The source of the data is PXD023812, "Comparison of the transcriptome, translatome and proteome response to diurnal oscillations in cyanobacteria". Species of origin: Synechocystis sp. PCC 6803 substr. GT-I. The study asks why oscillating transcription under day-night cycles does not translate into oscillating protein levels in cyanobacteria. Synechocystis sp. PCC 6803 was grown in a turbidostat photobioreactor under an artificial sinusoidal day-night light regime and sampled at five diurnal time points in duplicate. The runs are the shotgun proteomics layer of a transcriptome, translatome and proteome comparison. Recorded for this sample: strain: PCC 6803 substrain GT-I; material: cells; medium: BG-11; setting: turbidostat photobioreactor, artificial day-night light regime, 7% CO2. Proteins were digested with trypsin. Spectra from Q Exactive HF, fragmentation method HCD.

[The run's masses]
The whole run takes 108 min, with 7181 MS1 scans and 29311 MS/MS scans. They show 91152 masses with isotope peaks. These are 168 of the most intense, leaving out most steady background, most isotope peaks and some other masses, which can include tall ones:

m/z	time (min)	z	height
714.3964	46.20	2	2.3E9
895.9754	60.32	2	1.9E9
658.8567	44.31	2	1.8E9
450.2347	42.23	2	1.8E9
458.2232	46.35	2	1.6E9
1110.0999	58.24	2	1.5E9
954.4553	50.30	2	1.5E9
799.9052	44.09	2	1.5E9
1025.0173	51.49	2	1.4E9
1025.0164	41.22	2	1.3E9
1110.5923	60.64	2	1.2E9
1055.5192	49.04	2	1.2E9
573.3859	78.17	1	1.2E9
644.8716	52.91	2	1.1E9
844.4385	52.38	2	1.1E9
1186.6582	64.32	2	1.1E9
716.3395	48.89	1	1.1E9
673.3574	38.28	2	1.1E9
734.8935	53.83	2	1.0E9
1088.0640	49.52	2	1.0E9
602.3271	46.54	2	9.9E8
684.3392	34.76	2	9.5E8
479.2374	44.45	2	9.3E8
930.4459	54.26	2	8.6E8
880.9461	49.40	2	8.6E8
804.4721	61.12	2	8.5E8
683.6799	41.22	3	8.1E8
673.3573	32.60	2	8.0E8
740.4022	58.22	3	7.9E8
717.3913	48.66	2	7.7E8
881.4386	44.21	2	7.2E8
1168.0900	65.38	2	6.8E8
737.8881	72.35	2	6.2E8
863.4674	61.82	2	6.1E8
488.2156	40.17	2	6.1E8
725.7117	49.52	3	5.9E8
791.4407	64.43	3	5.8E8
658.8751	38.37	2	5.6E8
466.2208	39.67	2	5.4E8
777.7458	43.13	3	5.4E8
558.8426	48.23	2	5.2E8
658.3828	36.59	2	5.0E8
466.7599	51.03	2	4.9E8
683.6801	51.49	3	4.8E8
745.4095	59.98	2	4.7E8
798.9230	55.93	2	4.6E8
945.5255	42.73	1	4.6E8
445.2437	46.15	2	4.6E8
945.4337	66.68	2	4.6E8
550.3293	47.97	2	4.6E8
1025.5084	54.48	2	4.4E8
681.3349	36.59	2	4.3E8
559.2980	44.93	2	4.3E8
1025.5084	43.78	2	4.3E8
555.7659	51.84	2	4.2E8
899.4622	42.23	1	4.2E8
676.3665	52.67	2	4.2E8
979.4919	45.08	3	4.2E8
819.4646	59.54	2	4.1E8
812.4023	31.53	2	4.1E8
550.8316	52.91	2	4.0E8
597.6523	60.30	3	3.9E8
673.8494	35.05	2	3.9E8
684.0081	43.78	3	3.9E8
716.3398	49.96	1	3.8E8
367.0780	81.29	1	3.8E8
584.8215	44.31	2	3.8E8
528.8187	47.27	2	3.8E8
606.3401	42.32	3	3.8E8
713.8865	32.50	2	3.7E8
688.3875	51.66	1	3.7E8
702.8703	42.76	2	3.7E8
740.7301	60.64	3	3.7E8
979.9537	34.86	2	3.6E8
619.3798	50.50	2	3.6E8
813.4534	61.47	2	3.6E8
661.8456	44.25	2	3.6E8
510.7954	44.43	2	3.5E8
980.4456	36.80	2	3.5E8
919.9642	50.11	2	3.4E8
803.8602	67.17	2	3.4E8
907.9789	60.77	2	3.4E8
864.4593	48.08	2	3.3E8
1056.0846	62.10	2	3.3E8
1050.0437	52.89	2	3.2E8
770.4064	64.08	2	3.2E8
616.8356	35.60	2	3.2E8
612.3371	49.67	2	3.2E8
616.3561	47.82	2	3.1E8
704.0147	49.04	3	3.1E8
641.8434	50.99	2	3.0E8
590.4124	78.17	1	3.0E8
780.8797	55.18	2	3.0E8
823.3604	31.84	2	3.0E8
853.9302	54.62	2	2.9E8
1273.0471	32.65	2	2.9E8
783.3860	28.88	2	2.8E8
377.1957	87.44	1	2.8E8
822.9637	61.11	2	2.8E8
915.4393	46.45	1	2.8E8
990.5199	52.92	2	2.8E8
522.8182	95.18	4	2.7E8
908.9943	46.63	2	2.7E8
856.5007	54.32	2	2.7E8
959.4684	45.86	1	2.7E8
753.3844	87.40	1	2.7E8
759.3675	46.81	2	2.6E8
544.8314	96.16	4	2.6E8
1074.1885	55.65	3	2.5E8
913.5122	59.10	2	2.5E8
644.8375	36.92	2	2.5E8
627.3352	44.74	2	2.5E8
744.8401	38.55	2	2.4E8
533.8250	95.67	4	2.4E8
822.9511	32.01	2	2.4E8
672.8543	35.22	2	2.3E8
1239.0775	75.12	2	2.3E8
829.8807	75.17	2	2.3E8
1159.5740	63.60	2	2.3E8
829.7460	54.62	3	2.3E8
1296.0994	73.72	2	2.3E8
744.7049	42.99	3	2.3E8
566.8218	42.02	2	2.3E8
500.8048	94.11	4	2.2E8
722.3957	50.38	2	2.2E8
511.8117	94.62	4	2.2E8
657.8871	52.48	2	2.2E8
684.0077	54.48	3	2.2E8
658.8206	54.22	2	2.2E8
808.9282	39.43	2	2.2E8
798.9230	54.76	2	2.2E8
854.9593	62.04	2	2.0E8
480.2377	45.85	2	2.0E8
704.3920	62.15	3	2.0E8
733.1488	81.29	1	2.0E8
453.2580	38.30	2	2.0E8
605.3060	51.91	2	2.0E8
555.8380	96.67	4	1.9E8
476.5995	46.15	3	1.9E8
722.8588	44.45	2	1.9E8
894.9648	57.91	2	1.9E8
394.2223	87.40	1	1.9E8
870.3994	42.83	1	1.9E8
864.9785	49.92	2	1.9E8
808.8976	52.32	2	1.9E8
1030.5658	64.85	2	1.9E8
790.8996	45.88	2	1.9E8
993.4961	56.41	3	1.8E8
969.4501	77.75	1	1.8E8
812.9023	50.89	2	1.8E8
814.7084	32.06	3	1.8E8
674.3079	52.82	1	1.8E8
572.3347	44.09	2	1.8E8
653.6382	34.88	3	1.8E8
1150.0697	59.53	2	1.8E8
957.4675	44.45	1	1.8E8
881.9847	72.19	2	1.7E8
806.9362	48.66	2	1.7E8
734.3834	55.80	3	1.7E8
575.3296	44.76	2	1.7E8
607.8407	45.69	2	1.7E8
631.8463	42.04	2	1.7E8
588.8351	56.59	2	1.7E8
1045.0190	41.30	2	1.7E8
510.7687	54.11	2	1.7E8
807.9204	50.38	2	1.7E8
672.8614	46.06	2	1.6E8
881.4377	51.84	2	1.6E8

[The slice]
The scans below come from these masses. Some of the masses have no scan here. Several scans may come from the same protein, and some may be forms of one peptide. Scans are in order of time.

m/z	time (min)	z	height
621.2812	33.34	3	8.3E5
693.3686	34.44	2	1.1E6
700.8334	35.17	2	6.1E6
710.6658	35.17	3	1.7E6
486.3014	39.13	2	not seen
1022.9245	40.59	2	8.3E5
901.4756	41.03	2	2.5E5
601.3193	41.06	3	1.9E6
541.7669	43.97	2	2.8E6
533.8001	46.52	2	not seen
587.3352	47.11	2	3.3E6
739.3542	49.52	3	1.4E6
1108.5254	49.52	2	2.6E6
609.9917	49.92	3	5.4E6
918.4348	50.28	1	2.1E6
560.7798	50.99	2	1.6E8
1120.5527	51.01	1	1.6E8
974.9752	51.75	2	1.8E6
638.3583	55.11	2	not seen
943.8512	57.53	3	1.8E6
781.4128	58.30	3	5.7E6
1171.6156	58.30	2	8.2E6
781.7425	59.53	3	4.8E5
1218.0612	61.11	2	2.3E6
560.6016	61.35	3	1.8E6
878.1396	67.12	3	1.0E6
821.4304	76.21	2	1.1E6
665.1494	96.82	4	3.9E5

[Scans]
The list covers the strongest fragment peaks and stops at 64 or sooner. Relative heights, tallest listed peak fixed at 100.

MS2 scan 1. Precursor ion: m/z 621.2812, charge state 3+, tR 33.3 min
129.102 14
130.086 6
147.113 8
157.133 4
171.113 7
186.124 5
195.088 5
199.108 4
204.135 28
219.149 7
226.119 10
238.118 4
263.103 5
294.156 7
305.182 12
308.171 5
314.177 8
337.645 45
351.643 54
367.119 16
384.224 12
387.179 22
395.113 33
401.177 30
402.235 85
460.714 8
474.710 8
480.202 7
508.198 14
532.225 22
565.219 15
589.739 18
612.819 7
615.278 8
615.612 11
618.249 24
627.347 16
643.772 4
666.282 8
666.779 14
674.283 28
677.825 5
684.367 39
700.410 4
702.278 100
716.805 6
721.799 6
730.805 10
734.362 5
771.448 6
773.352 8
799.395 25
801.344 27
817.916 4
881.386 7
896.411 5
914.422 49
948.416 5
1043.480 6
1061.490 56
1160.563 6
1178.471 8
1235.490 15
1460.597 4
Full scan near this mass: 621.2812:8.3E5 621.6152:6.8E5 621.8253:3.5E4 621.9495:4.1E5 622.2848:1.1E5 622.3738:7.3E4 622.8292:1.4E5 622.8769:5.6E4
Annotation:
y(1)	147.113
y(2)	204.135
y(3)	305.182
y(4)	402.235
y(6)	627.347
y(6)^2	314.177
y(7)	684.367
y(8)	799.395
y(9)	914.422
y(10)	1061.490
y(11)	1160.563
y(13)^2	677.825
y(14)^2	734.362
b(4)	395.113
b(5)	508.198
b(6)	565.219
b(7)	702.278
b(7)^2	351.643
b(8)	801.344
b(8)^2	401.177
b(9)	948.416
b(9)^2	474.710
b(10)^2	532.225
b(11)	1178.471
b(11)^2	589.739
b(12)	1235.490
b(12)^2	618.249
b(13)^2	666.779
b(14)	1460.597
b(14)^2	730.805
y(1)-H2O	129.102
y(1)-NH3	130.086
y(2)-H2O	186.124
y(4)-H2O	384.224
y(9)-H2O	896.411
y(10)-H2O	1043.480
b(14)-H2O^2	721.799
a(4)	367.119
a(5)	480.202
a(7)	674.283
a(8)	773.352
parent-H2O^3	615.278
parent-NH3^3	615.612
LG internal	171.113
GH internal	195.088
PT internal	199.108
PQ internal	226.119
FD internal	263.103
GHV internal	294.156
GHL internal	308.171
Best hit: C[Pyro-carbamidomethyl]GGHLGHVFDDGPQPTGK
Match confidence: more likely than not, 70%
Protein: peptide-methionine (R)-S-oxide reductase (sll1680, P72779), if the peptide is right

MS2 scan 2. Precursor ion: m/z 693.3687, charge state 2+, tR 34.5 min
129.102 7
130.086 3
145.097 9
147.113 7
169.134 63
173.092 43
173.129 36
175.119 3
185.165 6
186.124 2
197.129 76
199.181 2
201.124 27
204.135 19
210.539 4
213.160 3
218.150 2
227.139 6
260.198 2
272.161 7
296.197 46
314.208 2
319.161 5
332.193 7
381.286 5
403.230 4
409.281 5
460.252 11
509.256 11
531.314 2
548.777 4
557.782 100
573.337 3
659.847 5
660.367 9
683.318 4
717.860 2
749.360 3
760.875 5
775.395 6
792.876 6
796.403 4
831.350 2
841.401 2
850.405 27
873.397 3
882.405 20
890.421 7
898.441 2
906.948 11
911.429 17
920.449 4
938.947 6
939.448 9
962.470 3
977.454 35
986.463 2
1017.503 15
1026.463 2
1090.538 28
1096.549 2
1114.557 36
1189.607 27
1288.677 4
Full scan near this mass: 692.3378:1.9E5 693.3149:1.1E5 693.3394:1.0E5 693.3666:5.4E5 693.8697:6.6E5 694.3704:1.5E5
Annotation:
y(1)	147.113
y(2)	218.150
y(3)	332.193
y(4)	403.230
y(5)	460.252
y(6)	573.337
y(7)	660.367
y(8)	775.395
y(9)	890.421
y(10)	977.454
y(11)	1090.538
y(12)	1189.607
y(13)	1288.677
b(2)	197.129
b(3)	296.197
b(4)	409.281
y(1)-H2O	129.102
y(1)-NH3	130.086
y(2)-NH3	201.124
y(9)-NH3	873.397
a(2)	169.134
a(4)	381.286
VI-CO internal	185.165
VI internal	213.160
Best hit: PVVISDDSLGANAK
Match confidence: almost certain, 99%
Protein: Slr1276 protein (slr1276, P74188)

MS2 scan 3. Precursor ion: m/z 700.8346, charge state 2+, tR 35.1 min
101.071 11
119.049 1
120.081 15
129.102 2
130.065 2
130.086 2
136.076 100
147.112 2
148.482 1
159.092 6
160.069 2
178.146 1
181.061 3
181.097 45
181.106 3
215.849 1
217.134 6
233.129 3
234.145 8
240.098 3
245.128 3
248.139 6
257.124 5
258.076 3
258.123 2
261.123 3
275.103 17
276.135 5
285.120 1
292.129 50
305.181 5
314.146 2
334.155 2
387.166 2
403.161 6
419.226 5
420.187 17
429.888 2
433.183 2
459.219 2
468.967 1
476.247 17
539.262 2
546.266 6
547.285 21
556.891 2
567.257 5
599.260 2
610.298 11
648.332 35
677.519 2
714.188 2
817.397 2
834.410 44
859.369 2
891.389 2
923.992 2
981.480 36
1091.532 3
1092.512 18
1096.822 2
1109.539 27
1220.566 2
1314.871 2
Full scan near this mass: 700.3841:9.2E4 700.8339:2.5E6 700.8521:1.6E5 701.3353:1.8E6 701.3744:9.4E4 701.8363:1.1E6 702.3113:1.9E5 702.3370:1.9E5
Annotation:
y(1)	147.112
y(2)	234.145
y(3)	305.181
y(4)	419.226
y(5)	476.247
y(6)	547.285
y(7)	648.332
y(8)	834.410
y(9)	981.480
y(10)	1109.539
b(2)	292.129
b(3)	420.187
b(4)	567.257
y(1)-H2O	129.102
y(1)-NH3	130.086
y(5)-NH3	459.219
y(10)-H2O	1091.532
y(10)-NH3	1092.512
y(10)-H2O^2	546.266
y(11)-NH3	1220.566
y(11)-H2O^2	610.298
b(2)-NH3	275.103
b(3)-NH3	403.161
a(4)	539.262
QF-CO internal	248.139
QQ internal	257.124
QF internal	276.135
AGNA internal	314.146
FW internal	334.155
imm(Q)	101.071
imm(F)	120.081
imm(Y)	136.076
imm(W)	159.092
Best hit: YQQFWTAGNASK
Match confidence: almost certain, 99%
Protein: Fructose-bisphosphate aldolase class 2 (fbaA, Q55664)

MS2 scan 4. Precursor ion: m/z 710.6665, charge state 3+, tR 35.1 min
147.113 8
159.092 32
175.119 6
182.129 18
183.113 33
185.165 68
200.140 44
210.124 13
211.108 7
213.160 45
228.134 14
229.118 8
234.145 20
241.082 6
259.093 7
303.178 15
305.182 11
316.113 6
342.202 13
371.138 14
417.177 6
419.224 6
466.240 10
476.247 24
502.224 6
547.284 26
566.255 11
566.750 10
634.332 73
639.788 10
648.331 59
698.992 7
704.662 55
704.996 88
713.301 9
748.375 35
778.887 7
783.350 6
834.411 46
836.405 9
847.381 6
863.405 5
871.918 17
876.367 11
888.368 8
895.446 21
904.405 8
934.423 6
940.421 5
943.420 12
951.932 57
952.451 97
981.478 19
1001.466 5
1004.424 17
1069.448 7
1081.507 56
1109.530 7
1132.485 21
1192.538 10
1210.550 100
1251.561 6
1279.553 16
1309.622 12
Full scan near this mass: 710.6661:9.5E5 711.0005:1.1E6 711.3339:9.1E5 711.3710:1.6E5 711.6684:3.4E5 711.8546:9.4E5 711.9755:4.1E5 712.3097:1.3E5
Compared with scan 3, this peptide measures about 729.32 Da heavier. Shared peaks include that scan's y(3), y(4), y(5), y(6), y(7), y(8), y(9) and y(10).
Annotation:
y(1)	147.113
y(2)	234.145
y(3)	305.182
y(4)	419.224
y(5)	476.247
y(6)	547.284
y(7)	648.331
y(8)	834.411
y(9)	981.478
y(10)	1109.530
y(13)^2	778.887
y(14)^2	836.405
y(15)^2	871.918
y(16)^2	951.932
y(17)^2	1001.466
b(2)	228.134
y(15)-NH3^2	863.405
y(16)-NH3^2	943.420
b(2)-H2O	210.124
b(2)-NH3	211.108
b(3)-NH3	371.138
b(6)-NH3	713.301
b(7)-NH3	876.367
b(8)-NH3	1004.424
b(8)-H2O^2	502.224
b(9)-NH3	1132.485
b(9)-H2O^2	566.255
b(9)-NH3^2	566.750
b(10)-NH3	1279.553
b(10)-H2O^2	639.788
b(12)-H2O^2	783.350
b(14)-H2O^2	847.381
b(15)-H2O^2	904.405
b(16)-NH3^2	940.421
a(2)	200.140
parent-H2O^3	704.662
parent-NH3^3	704.996
imm(W)	159.092
Best hit: QVC[Carbamidomethyl]ADRYQQFWTAGNASK
Match confidence: almost certain, 99%
Protein: Fructose-bisphosphate aldolase class 2 (fbaA, Q55664)

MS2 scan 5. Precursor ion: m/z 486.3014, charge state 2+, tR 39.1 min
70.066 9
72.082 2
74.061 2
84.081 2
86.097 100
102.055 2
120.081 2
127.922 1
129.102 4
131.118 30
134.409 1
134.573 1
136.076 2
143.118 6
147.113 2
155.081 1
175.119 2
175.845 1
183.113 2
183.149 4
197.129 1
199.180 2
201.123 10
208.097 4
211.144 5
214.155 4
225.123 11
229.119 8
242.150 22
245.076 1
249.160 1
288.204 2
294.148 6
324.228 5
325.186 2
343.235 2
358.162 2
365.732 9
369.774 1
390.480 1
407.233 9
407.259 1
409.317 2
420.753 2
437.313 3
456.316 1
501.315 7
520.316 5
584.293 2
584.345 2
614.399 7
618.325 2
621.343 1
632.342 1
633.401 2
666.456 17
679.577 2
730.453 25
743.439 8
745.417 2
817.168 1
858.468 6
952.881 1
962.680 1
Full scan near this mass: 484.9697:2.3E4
Annotation:
y(1)	147.113
y(2)	294.148
y(3)	407.233
y(4)	520.316
y(5)	633.401
y(6)	730.453
y(6)^2	365.732
b(2)	242.150
y(1)-H2O	129.102
y(3)-CH4SO	343.235
y(4)-CH4SO	456.316
y(6)-CH4SO	666.456
b(2)-NH3	225.123
a(2)	214.155
PL-CO internal	183.149
PL internal	211.144
PLI internal	324.228
PLIL internal	437.313
PLILM[Oxidation] internal	584.345
imm(P)	70.066
imm(K-NH3)	84.081
imm(L/I)	86.097
Best hit: LQPLILM[Oxidation]K
Match confidence: almost certain, 99%
Protein: Slr1276 protein (slr1276, P74188)

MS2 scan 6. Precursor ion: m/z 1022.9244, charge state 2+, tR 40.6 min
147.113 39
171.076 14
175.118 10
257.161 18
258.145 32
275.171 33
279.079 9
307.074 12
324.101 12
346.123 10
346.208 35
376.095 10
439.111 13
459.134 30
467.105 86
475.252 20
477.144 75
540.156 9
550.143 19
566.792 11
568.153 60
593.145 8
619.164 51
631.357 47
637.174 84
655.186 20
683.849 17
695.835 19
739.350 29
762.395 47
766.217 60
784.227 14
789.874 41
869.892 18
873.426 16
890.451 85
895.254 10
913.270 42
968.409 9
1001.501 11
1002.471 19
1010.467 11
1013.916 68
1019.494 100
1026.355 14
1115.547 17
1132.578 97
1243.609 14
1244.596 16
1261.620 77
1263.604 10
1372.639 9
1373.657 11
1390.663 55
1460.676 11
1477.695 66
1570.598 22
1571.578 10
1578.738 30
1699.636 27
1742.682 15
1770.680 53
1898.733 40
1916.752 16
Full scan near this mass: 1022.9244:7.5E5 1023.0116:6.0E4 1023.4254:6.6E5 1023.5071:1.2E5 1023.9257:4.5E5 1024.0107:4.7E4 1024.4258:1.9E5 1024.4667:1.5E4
Annotation: none
Best hit: no peptide assigned

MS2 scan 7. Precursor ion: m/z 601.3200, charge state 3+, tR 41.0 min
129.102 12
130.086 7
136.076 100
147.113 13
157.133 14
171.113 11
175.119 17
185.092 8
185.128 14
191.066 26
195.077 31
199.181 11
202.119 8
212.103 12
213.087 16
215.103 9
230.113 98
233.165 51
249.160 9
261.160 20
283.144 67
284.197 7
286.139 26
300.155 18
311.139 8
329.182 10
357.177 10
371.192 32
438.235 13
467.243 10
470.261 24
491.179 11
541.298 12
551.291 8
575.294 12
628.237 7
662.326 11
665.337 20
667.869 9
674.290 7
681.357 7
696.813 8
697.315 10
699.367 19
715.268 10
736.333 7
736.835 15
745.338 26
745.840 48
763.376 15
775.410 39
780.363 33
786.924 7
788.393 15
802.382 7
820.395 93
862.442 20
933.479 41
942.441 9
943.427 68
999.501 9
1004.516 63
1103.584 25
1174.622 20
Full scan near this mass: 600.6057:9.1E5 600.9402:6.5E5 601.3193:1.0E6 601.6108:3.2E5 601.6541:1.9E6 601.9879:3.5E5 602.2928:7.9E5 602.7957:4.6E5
Annotation:
y(1)	147.113
y(4)	438.235
y(5)	575.294
y(6)	662.326
y(7)	763.376
y(8)	820.395
y(9)	933.479
y(9)^2	467.243
y(10)	1004.516
y(11)	1103.584
y(12)	1174.622
y(16)^2	786.924
b(2)	230.113
b(3)	329.182
b(7)	699.367
y(1)-H2O	129.102
y(1)-NH3	130.086
y(8)-H2O	802.382
b(2)-H2O	212.103
b(2)-NH3	213.087
b(7)-H2O	681.357
a(2)	202.119
AL-CO internal	157.133
AV internal	171.113
AL internal	185.128
VD internal	215.103
LAV internal	284.197
VDA internal	286.139
DAL internal	300.155
DALA internal	371.192
imm(Y)	136.076
Best hit: TQVDALAVAIGTSHGAYK
Match confidence: almost certain, 99%
Protein: Fructose-bisphosphate aldolase class 2 (fbaA, Q55664)

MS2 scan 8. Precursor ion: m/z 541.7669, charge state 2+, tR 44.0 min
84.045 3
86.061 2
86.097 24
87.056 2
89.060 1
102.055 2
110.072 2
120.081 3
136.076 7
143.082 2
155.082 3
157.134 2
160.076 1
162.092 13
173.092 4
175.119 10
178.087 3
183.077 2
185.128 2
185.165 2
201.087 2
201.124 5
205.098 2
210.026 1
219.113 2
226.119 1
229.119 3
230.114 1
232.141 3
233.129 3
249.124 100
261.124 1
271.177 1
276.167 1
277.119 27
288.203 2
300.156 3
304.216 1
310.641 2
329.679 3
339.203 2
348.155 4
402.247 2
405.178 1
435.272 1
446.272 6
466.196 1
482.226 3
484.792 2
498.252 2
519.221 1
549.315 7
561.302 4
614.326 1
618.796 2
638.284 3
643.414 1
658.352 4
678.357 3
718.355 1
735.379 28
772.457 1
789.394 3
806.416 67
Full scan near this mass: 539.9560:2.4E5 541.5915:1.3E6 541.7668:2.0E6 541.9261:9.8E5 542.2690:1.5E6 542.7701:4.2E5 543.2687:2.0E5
Annotation:
y(1)	175.119
y(2)	288.203
y(3)	435.272
y(4)	549.315
y(5)	678.357
y(6)	735.379
y(7)	806.416
b(2)	277.119
b(3)	348.155
b(4)	405.178
y(2)-NH3	271.177
y(6)-NH3	718.355
y(7)-NH3	789.394
a(1)	86.061
a(2)	249.124
imm(E-H2O)	84.045
imm(L/I)	86.097
imm(N)	87.056
imm(E)	102.055
imm(F)	120.081
imm(Y)	136.076
Best hit: [Delta:H(2)C(2)]-SYAGENFLR
Match confidence: about even, 60%
Protein: Fructose-bisphosphate aldolase class 2 (fbaA, Q55664), if the peptide is right

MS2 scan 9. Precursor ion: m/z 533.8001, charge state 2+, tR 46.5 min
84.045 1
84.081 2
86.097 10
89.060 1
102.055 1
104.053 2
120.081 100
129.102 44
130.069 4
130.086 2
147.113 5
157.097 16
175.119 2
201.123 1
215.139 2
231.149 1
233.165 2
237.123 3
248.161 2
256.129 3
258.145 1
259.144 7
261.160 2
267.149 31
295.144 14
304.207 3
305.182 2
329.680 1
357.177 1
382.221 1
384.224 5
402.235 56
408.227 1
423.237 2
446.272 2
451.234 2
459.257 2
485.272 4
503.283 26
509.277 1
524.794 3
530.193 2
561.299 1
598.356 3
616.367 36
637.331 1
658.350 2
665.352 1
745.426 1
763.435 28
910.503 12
Annotation:
y(1)	147.113
y(2)	248.161
y(3)	305.182
y(4)	402.235
y(5)	503.283
y(6)	616.367
y(7)	763.435
y(7)^2	382.221
y(8)	910.503
b(2)	157.097
b(4)	451.234
y(1)-NH3	130.086
y(4)-H2O	384.224
y(5)-H2O	485.272
y(6)-H2O	598.356
y(7)-H2O	745.426
a(2)	129.102
a(4)	423.237
parent-H2O^2	524.794
IT internal	215.139
FI-CO internal	233.165
TPG internal	256.129
FI internal	261.160
FF-CO internal	267.149
FF internal	295.144
TPGT internal	357.177
FFI internal	408.227
FITP internal	459.257
FFIT internal	509.277
imm(K-NH3)	84.081
imm(L/I)	86.097
imm(F)	120.081
Best hit: GVFFITPGTK
Match confidence: almost certain, 99%
Protein: Large ribosomal subunit assembly factor BipA (bipA, P72749)

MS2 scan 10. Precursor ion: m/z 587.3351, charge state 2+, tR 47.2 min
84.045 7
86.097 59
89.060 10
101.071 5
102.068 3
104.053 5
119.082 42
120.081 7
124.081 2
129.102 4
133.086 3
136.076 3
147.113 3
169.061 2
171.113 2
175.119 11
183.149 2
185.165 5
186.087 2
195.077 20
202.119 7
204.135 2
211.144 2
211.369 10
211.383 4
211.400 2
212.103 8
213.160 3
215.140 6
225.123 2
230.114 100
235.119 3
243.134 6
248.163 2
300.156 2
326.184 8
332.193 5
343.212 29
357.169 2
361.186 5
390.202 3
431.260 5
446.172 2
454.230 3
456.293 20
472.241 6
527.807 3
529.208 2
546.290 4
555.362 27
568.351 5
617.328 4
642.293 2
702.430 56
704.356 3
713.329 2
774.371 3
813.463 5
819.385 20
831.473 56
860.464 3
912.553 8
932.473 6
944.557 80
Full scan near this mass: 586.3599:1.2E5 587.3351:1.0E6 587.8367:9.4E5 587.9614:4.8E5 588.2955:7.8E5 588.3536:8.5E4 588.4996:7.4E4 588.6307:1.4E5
Annotation:
y(1)	175.119
y(3)	343.212
y(4)	456.293
y(5)	555.362
y(6)	702.430
y(8)	944.557
b(2)	230.114
b(4)	472.241
y(3)-NH3	326.184
y(9)-H2O^2	527.807
b(2)-H2O	212.103
b(4)-H2O	454.230
a(2)	202.119
IP-CO internal	183.149
VI-CO internal	185.165
IP internal	211.144
VI internal	213.160
LE-CO internal	215.140
LE-H2O internal	225.123
LE internal	243.134
LEF internal	390.202
imm(E-H2O)	84.045
imm(L/I)	86.097
imm(Q)	101.071
imm(F)	120.081
Best hit: TQLEFVIPAR
Match confidence: almost certain, 99%
Protein: Large ribosomal subunit assembly factor BipA (bipA, P72749)

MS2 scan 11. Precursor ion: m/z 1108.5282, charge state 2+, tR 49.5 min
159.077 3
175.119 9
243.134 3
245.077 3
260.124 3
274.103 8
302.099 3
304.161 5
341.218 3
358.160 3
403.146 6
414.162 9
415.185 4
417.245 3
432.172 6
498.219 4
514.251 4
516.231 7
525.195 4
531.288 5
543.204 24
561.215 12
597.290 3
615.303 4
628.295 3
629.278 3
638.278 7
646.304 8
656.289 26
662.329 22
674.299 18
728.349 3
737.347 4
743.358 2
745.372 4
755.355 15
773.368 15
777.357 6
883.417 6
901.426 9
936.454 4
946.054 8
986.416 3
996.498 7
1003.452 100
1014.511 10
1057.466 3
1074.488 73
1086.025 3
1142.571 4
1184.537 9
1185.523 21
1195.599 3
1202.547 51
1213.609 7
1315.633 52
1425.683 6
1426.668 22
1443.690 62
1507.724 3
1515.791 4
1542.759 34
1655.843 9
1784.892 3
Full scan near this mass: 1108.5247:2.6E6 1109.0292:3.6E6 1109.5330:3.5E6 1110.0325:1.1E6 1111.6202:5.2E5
Annotation:
y(1)	175.119
y(2)	304.161
y(3)	417.245
y(4)	531.288
y(5)	662.329
y(6)	777.357
y(8)	1003.452
y(9)	1074.488
y(10)	1202.547
y(11)	1315.633
y(12)	1443.690
y(13)	1542.759
y(14)	1655.843
y(15)	1784.892
b(2)	159.077
b(3)	260.124
b(5)	432.172
b(6)	561.215
b(7)	674.299
b(8)	773.368
b(9)	901.426
b(10)	1014.511
b(11)	1142.571
b(12)	1213.609
y(8)-NH3	986.416
y(9)-NH3	1057.466
y(10)-H2O	1184.537
y(10)-NH3	1185.523
y(12)-H2O	1425.683
y(12)-NH3	1426.668
b(5)-H2O	414.162
b(6)-H2O	543.204
b(7)-H2O	656.289
b(8)-H2O	755.355
b(9)-H2O	883.417
b(10)-H2O	996.498
b(12)-H2O	1195.599
a(7)	646.304
a(8)	745.372
EL internal	243.134
DE internal	245.077
TGD internal	274.103
GDE internal	302.099
LVQ internal	341.218
DEL internal	358.160
TGDE internal	403.146
GDEL internal	415.185
Best hit: SATGDELVQLQAPEDMNLER
Match confidence: almost certain, 99%
Protein: Large ribosomal subunit assembly factor BipA (bipA, P72749)

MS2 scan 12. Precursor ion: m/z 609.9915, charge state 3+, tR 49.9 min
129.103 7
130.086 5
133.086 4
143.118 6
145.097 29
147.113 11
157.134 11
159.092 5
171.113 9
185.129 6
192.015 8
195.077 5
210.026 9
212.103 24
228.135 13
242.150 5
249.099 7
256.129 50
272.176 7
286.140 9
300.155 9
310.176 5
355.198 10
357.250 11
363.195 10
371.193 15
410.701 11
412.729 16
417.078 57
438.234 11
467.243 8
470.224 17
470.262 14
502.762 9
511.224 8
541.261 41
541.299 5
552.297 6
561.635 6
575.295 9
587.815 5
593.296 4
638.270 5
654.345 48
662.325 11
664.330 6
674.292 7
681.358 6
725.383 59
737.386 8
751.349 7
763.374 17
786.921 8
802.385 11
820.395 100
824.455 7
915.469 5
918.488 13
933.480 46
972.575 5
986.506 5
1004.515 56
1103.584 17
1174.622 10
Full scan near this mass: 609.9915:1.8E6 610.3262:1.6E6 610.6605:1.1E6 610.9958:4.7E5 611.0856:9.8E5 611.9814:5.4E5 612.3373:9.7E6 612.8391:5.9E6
Relative to scan 7, this peptide measures about 26.01 Da heavier. Shared peaks include that scan's y(7), y(8), y(9), y(9)^2, y(10), y(11), y(12) and y(16)^2. Moved by the same mass: that scan's b(2) to 256.129, b(3) to 355.198, b(7) to 725.383.
Annotation:
y(1)	147.113
y(2)	310.176
y(4)	438.234
y(5)	575.295
y(6)	662.325
y(7)	763.374
y(8)	820.395
y(8)^2	410.701
y(9)	933.480
y(9)^2	467.243
y(10)	1004.515
y(10)^2	502.762
y(11)	1103.584
y(11)^2	552.297
y(12)	1174.622
y(12)^2	587.815
y(15)^2	737.386
y(16)^2	786.921
b(2)	256.129
b(3)	355.198
b(4)	470.224
b(5)	541.261
b(6)	654.345
b(7)	725.383
b(8)	824.455
y(1)-H2O	129.103
y(1)-NH3	130.086
y(8)-H2O	802.385
y(9)-H2O	915.469
y(10)-H2O	986.506
a(2)	228.135
AV-CO internal	143.118
AL-CO internal	157.134
AV internal	171.113
AL internal	185.129
AVA internal	242.150
VDA internal	286.140
DAL internal	300.155
DALA internal	371.193
Best hit: [Delta:H(2)C(2)]-TQVDALAVAIGTSHGAYK
Match confidence: highly likely, 90%
Protein: Fructose-bisphosphate aldolase class 2 (fbaA, Q55664)

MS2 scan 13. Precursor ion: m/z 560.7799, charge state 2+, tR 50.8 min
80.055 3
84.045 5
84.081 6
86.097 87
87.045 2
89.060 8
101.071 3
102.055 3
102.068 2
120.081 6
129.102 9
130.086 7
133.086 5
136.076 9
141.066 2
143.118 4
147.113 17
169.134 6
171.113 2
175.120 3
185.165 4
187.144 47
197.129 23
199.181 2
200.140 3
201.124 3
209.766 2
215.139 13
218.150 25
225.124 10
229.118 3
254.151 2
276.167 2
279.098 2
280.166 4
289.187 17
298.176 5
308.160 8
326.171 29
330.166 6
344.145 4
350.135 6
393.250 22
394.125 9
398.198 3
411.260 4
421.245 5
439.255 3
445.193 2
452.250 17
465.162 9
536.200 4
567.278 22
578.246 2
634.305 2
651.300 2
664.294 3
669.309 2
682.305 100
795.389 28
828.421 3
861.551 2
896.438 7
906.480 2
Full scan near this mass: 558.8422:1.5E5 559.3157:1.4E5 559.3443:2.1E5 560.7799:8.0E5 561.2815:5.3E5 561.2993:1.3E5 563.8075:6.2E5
Annotation:
y(1)	147.113
y(2)	218.150
y(3)	289.187
y(4)	452.250
y(5)	567.278
y(6)	682.305
y(7)	795.389
y(7)^2	398.198
y(8)	896.438
b(2)	225.124
b(3)	326.171
b(4)	439.255
b(6)	669.309
y(1)-H2O	129.102
y(1)-NH3	130.086
y(2)-H2O	200.140
y(2)-NH3	201.124
y(6)-H2O	664.294
b(3)-H2O	308.160
b(4)-H2O	421.245
b(6)-H2O	651.300
a(1)	84.045
a(2)	197.129
a(3)	298.176
a(4)	411.260
LT-CO internal	187.144
LT internal	215.139
LD internal	229.118
DY internal	279.098
TLD internal	330.166
LDD internal	344.145
DYA internal	350.135
DDY internal	394.125
TLDD internal	445.193
DDYA internal	465.162
imm(K-NH3)	84.081
imm(L/I)	86.097
imm(Q)	101.071
imm(Y)	136.076
Best hit: [Gln->pyro-Glu]-QLTLDDYAAK
Match confidence: almost certain, 99%
Protein: Fructose-bisphosphate aldolase class 2 (fbaA, Q55664)

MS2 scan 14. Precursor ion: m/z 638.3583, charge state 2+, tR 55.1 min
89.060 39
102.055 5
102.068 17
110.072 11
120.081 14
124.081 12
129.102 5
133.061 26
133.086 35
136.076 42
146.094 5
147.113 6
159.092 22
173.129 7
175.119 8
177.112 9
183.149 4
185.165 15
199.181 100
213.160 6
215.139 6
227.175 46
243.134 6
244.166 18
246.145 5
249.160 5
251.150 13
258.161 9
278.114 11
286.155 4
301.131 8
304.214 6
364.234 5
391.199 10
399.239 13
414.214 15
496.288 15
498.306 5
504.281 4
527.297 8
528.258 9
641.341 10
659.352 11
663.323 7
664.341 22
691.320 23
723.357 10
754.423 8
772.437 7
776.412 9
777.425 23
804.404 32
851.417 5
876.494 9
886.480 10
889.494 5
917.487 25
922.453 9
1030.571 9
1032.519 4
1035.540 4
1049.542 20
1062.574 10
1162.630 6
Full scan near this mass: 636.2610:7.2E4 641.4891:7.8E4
Annotation:
y(1)	133.061
y(2)	246.145
y(4)	496.288
y(5)	659.352
y(6)	772.437
y(7)	886.480
y(8)	1049.542
y(9)	1162.630
b(2)	227.175
b(4)	504.281
b(7)	917.487
b(8)	1030.571
y(8)-NH3	1032.519
a(2)	199.181
a(7)	889.494
HIL internal	364.234
LYN internal	391.199
LYH internal	414.214
LYHI internal	527.297
NLYH internal	528.258
imm(H)	110.072
imm(Y)	136.076
Best hit: ILYNLYHILN
Match confidence: almost certain, 99%
Protein: Probable ketoamine kinase slr1563 (slr1563, P74594)

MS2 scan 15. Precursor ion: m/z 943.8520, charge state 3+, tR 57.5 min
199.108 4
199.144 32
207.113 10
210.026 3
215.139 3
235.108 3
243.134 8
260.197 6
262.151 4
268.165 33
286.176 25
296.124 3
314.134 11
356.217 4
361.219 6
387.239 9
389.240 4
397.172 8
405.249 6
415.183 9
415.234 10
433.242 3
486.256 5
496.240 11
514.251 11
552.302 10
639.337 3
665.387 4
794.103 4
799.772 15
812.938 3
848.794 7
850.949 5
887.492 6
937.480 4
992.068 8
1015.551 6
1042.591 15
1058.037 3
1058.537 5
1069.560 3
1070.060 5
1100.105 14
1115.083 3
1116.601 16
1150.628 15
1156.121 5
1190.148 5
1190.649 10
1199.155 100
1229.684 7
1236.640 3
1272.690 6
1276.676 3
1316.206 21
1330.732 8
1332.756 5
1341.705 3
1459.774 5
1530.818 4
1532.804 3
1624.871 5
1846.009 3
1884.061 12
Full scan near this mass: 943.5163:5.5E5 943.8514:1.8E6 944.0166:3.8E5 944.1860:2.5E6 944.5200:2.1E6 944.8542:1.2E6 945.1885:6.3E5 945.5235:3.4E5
Annotation:
y(2)	260.197
y(3)	389.240
y(4)	552.302
y(5)	665.387
y(11)	1276.676
y(17)	1884.061
y(18)^2	992.068
y(19)^2	1042.591
y(20)^2	1100.105
y(21)^2	1150.628
y(22)^2	1199.155
y(23)^2	1272.690
y(23)^3	848.794
y(24)^2	1316.206
b(2)	199.144
b(3)	286.176
b(4)	433.242
y(22)-H2O^2	1190.148
y(22)-NH3^2	1190.649
b(3)-H2O	268.165
b(4)-H2O	415.234
a(4)	405.249
PT internal	199.108
SF-CO internal	207.113
EL-CO internal	215.139
SF internal	235.108
EL internal	243.134
PTD-H2O internal	296.124
PTD internal	314.134
PTDT internal	415.183
PTDTV internal	514.251
Best hit: VVSFPTDTVPALAVRPENSALIYELK
Match confidence: almost certain, 99%
Protein: L-threonylcarbamoyladenylate synthase (sll1866, P74144)

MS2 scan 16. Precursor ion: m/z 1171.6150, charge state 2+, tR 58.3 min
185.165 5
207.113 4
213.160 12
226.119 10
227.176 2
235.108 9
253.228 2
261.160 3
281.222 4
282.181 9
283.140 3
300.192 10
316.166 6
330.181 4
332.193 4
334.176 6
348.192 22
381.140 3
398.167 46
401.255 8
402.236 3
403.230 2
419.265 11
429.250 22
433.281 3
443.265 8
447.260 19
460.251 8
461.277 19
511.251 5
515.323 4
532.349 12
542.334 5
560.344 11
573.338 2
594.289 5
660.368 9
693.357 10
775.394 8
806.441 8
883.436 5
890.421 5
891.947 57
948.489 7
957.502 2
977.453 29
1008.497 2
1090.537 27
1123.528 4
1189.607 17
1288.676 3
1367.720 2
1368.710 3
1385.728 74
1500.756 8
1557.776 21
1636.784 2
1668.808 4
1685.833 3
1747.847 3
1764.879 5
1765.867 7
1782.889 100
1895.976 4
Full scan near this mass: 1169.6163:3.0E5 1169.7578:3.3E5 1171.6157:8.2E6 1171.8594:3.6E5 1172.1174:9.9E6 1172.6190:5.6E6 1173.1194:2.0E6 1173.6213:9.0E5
Against scan 2, the neutral mass is about 956.49 Da heavier. The peaks in common include that scan's y(6), y(7), y(8), y(9), y(10), y(11), y(12) and y(13).
Annotation:
y(3)	332.193
y(4)	403.230
y(5)	460.251
y(6)	573.338
y(7)	660.368
y(8)	775.394
y(9)	890.421
y(10)	977.453
y(11)	1090.537
y(12)	1189.607
y(13)	1288.676
y(14)	1385.728
y(15)	1500.756
y(16)	1557.776
y(17)	1685.833
y(18)	1782.889
y(18)^2	891.947
y(19)	1895.976
y(19)^2	948.489
b(2)	213.160
b(3)	300.192
b(4)	447.260
b(5)	560.344
b(9)	957.502
y(14)-H2O	1367.720
y(14)-NH3	1368.710
y(17)-NH3	1668.808
y(18)-H2O	1764.879
y(18)-NH3	1765.867
y(18)-NH3^2	883.436
b(3)-H2O	282.181
b(4)-H2O	429.250
b(5)-H2O	542.334
a(2)	185.165
a(4)	419.265
a(5)	532.349
SF-CO internal	207.113
PQ internal	226.119
SF internal	235.108
FL internal	261.160
PQG internal	283.140
VSF-H2O internal	316.166
SFL-H2O internal	330.181
VSF internal	334.176
SFL internal	348.192
PQGD internal	398.167
PQGDPV internal	594.289
Best hit: LVSFLPQGDPVVISDDSLGANAK
Match confidence: almost certain, 99%
Protein: Slr1276 protein (slr1276, P74188)

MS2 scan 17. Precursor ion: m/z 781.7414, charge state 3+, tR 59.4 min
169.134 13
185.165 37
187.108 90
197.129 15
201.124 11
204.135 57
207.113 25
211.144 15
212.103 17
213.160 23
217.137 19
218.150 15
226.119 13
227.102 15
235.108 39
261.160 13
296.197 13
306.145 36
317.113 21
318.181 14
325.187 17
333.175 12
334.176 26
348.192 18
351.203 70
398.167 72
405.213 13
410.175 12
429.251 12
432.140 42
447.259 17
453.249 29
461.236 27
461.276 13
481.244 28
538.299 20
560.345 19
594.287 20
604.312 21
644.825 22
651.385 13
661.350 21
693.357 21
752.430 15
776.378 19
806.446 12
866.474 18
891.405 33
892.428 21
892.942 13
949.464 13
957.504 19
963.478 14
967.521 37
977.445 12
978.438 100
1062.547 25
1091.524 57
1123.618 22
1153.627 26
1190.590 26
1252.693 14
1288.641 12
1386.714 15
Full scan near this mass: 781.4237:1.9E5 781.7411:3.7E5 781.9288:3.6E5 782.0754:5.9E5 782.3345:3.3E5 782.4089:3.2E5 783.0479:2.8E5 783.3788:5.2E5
Against scan 16, this peptide measures about 0.99 Da heavier. Recurring here: scan 16's b(2), b(4), b(5) and b(9). Shifted by that mass: scan 16's y(3) to 333.175, y(5) to 461.236, y(7) to 661.350, y(8) to 776.378, y(9) to 891.405.
Annotation:
y(2)	218.150
y(3)	333.175
y(5)	461.236
y(7)	661.350
y(8)	776.378
y(9)	891.405
y(10)	978.438
y(11)	1091.524
y(12)	1190.590
y(14)	1386.714
b(2)	213.160
b(4)	447.259
b(5)	560.345
b(9)	957.504
b(11)	1153.627
b(12)	1252.693
y(2)-NH3	201.124
b(4)-H2O	429.251
a(2)	185.165
PVV internal	296.197
VSF internal	334.176
SFL internal	348.192
PQGD internal	398.167
PQGDPV internal	594.287
Best hit: LVSFLPQGDPVVISDDSLGAN[Deamidated]AK
Match confidence: almost certain, 99%
Protein: Slr1276 protein (slr1276, P74188)

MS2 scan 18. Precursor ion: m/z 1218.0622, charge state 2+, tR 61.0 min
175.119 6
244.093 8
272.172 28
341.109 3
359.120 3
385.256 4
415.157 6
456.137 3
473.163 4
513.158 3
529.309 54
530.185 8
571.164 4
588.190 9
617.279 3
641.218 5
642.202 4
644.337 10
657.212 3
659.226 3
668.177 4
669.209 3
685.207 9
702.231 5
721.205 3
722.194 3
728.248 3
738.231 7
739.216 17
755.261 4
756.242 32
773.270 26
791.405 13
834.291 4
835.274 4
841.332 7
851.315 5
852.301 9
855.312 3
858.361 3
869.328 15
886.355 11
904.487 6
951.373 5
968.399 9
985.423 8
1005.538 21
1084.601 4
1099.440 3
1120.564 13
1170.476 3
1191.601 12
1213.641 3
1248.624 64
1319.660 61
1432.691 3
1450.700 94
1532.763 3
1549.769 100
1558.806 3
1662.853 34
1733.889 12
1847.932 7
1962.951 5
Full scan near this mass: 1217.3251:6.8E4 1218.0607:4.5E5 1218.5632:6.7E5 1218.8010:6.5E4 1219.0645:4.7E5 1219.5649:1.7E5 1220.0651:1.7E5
Annotation:
y(1)	175.119
y(2)	272.172
y(3)	385.256
y(5)	529.309
y(6)	644.337
y(7)	791.405
y(8)	904.487
y(9)	1005.538
y(10)	1120.564
y(11)	1191.601
y(12)	1248.624
y(13)	1319.660
y(14)	1450.700
y(15)	1549.769
y(16)	1662.853
y(17)	1733.889
y(18)	1847.932
y(19)	1962.951
b(2)	244.093
b(3)	359.120
b(4)	473.163
b(5)	588.190
b(6)	702.231
b(7)	773.270
b(8)	886.355
b(9)	985.423
y(14)-H2O	1432.691
b(3)-H2O	341.109
b(4)-NH3	456.137
b(5)-NH3	571.164
b(6)-NH3	685.207
b(7)-H2O	755.261
b(7)-NH3	756.242
b(8)-NH3	869.328
b(9)-NH3	968.399
b(10)-NH3	1099.440
b(11)-NH3	1170.476
a(8)	858.361
NDNA internal	415.157
Best hit: NEDNDNAIVMAGADTLFDGSIPR
Match confidence: almost certain, 99%
Protein: Ycf39 protein (ycf39, P74029)

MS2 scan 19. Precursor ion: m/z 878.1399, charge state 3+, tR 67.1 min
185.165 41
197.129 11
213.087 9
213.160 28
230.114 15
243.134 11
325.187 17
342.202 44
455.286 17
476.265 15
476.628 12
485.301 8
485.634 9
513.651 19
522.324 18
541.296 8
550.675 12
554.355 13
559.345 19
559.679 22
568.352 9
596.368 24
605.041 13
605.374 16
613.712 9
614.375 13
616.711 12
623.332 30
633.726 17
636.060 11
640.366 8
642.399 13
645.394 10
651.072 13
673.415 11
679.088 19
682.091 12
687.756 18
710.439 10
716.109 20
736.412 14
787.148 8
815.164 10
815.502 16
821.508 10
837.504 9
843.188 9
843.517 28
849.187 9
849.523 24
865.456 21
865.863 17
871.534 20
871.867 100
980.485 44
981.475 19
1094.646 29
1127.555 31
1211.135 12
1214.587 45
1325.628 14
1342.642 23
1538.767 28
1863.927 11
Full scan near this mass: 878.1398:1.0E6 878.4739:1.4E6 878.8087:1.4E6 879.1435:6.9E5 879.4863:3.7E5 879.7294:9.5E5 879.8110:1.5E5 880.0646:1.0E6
Annotation:
y(4)	476.265
y(5)	623.332
y(6)	736.412
y(7)	865.456
y(8)	980.485
y(9)	1127.555
y(10)	1214.587
y(11)	1342.642
y(13)	1538.767
y(16)	1863.927
b(2)	213.160
b(3)	342.202
b(4)	455.286
b(5)	554.355
b(10)	1094.646
y(11)-NH3	1325.628
a(2)	185.165
PVQ internal	325.187
Best hit: IVEIVSKPDIPVQSFDELFAMVR
Match confidence: almost certain, 99%
Protein: Ycf39 protein (ycf39, P74029)

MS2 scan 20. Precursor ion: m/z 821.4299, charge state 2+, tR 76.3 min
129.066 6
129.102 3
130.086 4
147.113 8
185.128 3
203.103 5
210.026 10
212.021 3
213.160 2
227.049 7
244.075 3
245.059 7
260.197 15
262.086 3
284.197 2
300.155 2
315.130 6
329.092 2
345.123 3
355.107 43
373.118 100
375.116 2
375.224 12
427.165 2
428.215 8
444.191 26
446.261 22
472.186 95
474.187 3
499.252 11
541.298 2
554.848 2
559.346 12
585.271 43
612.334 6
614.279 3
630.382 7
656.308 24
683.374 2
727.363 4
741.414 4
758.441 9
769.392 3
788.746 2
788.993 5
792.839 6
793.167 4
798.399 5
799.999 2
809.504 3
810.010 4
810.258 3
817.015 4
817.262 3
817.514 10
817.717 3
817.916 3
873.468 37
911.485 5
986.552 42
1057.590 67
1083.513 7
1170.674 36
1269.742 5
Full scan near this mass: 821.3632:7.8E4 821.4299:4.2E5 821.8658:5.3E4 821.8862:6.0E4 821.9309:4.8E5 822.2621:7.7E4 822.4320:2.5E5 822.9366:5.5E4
Annotation:
y(1)	147.113
y(2)	260.197
y(3)	375.224
y(4)	446.261
y(5)	559.346
y(6)	630.382
y(7)	758.441
y(8)	873.468
y(9)	986.552
y(10)	1057.590
y(11)	1170.674
y(12)	1269.742
b(2)	245.059
b(3)	373.118
b(4)	472.186
b(5)	585.271
b(6)	656.308
b(7)	769.392
b(10)	1083.513
y(1)-H2O	129.102
y(1)-NH3	130.086
y(7)-NH3	741.414
b(2)-H2O	227.049
b(3)-H2O	355.107
a(3)	345.123
a(4)	444.191
LA internal	185.128
VL internal	213.160
VLA internal	284.197
AID internal	300.155
DQA internal	315.130
AIDQ internal	428.215
Best hit: C[Pyro-carbamidomethyl]TQVLAIDQAIADLK
Match confidence: more likely than not, 75%
Protein: Slr0816 protein (slr0816, P74049), if the peptide is right

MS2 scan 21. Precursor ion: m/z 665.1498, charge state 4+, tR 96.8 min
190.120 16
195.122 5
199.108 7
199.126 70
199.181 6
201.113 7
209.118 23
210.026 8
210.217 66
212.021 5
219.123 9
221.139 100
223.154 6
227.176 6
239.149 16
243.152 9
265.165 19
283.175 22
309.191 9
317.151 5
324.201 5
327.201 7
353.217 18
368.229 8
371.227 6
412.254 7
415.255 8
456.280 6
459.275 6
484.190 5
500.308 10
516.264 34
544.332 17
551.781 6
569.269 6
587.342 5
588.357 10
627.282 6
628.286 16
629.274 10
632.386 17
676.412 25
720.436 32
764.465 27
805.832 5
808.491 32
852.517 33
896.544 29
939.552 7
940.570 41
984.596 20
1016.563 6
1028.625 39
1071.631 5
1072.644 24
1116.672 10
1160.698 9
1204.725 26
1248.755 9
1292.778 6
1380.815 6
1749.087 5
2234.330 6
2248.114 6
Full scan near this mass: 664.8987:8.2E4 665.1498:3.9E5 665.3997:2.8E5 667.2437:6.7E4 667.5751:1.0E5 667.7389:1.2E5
Annotation: none
Best hit: no peptide assigned

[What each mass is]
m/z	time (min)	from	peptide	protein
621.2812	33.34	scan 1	C[Pyro-carbamidomethyl]GGHLGHVFDDGPQPTGK (uncertain)	peptide-methionine (R)-S-oxide reductase (P72779), if the peptide is right
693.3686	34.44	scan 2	PVVISDDSLGANAK	Slr1276 protein (P74188)
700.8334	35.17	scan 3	YQQFWTAGNASK	fbaA
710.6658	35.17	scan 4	QVC[Carbamidomethyl]ADRYQQFWTAGNASK	fbaA
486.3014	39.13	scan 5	LQPLILM[Oxidation]K	Slr1276 protein (P74188)
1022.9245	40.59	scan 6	not assigned	-
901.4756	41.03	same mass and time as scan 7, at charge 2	TQVDALAVAIGTSHGAYK	fbaA
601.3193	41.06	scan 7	TQVDALAVAIGTSHGAYK	fbaA
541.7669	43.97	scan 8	[Delta:H(2)C(2)]-SYAGENFLR (uncertain)	fbaA, if the peptide is right
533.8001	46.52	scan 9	GVFFITPGTK	bipA
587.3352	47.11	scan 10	TQLEFVIPAR	bipA
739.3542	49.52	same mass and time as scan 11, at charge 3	SATGDELVQLQAPEDMNLER	bipA
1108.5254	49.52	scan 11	SATGDELVQLQAPEDMNLER	bipA
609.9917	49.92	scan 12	[Delta:H(2)C(2)]-TQVDALAVAIGTSHGAYK	fbaA
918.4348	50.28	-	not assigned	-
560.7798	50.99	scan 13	[Gln->pyro-Glu]-QLTLDDYAAK	fbaA
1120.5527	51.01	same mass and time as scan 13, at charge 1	[Gln->pyro-Glu]-QLTLDDYAAK	fbaA
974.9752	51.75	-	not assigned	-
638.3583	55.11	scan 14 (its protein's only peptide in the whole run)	ILYNLYHILN	slr1563 (rests on one peptide)
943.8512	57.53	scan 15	VVSFPTDTVPALAVRPENSALIYELK	L-threonylcarbamoyladenylate synthase (P74144)
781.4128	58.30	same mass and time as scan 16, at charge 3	LVSFLPQGDPVVISDDSLGANAK	Slr1276 protein (P74188)
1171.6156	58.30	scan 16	LVSFLPQGDPVVISDDSLGANAK	Slr1276 protein (P74188)
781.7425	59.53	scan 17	LVSFLPQGDPVVISDDSLGAN[Deamidated]AK	Slr1276 protein (P74188)
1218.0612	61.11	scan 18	NEDNDNAIVMAGADTLFDGSIPR	ycf39
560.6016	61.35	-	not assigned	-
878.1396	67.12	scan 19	IVEIVSKPDIPVQSFDELFAMVR	ycf39
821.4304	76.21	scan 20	C[Pyro-carbamidomethyl]TQVLAIDQAIADLK (uncertain)	Slr0816 protein (P74049), if the peptide is right
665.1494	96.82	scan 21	not assigned	-

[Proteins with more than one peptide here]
- Scans 2, 5, 16 and 17: 3 peptides of Slr1276 protein (slr1276, P74188). These scans cover residues 136-158 and 187-194 of its 275 residues.
- Scans 3, 4, 7, 12 and 13: 4 peptides of Fructose-bisphosphate aldolase class 2 (fbaA, Q55664). These scans cover residues 185-202, 314-331 and 334-343 of its 359 residues. Scan 8 may belong here too.
- Scans 9, 10 and 11: 3 peptides of Large ribosomal subunit assembly factor BipA (bipA, P72749). These scans cover residues 437-446, 507-516 and 547-566 of its 597 residues.
- Scans 18 and 19: 2 peptides of Ycf39 protein (ycf39, P74029). These scans cover residues 155-177 and 197-219 of its 219 residues.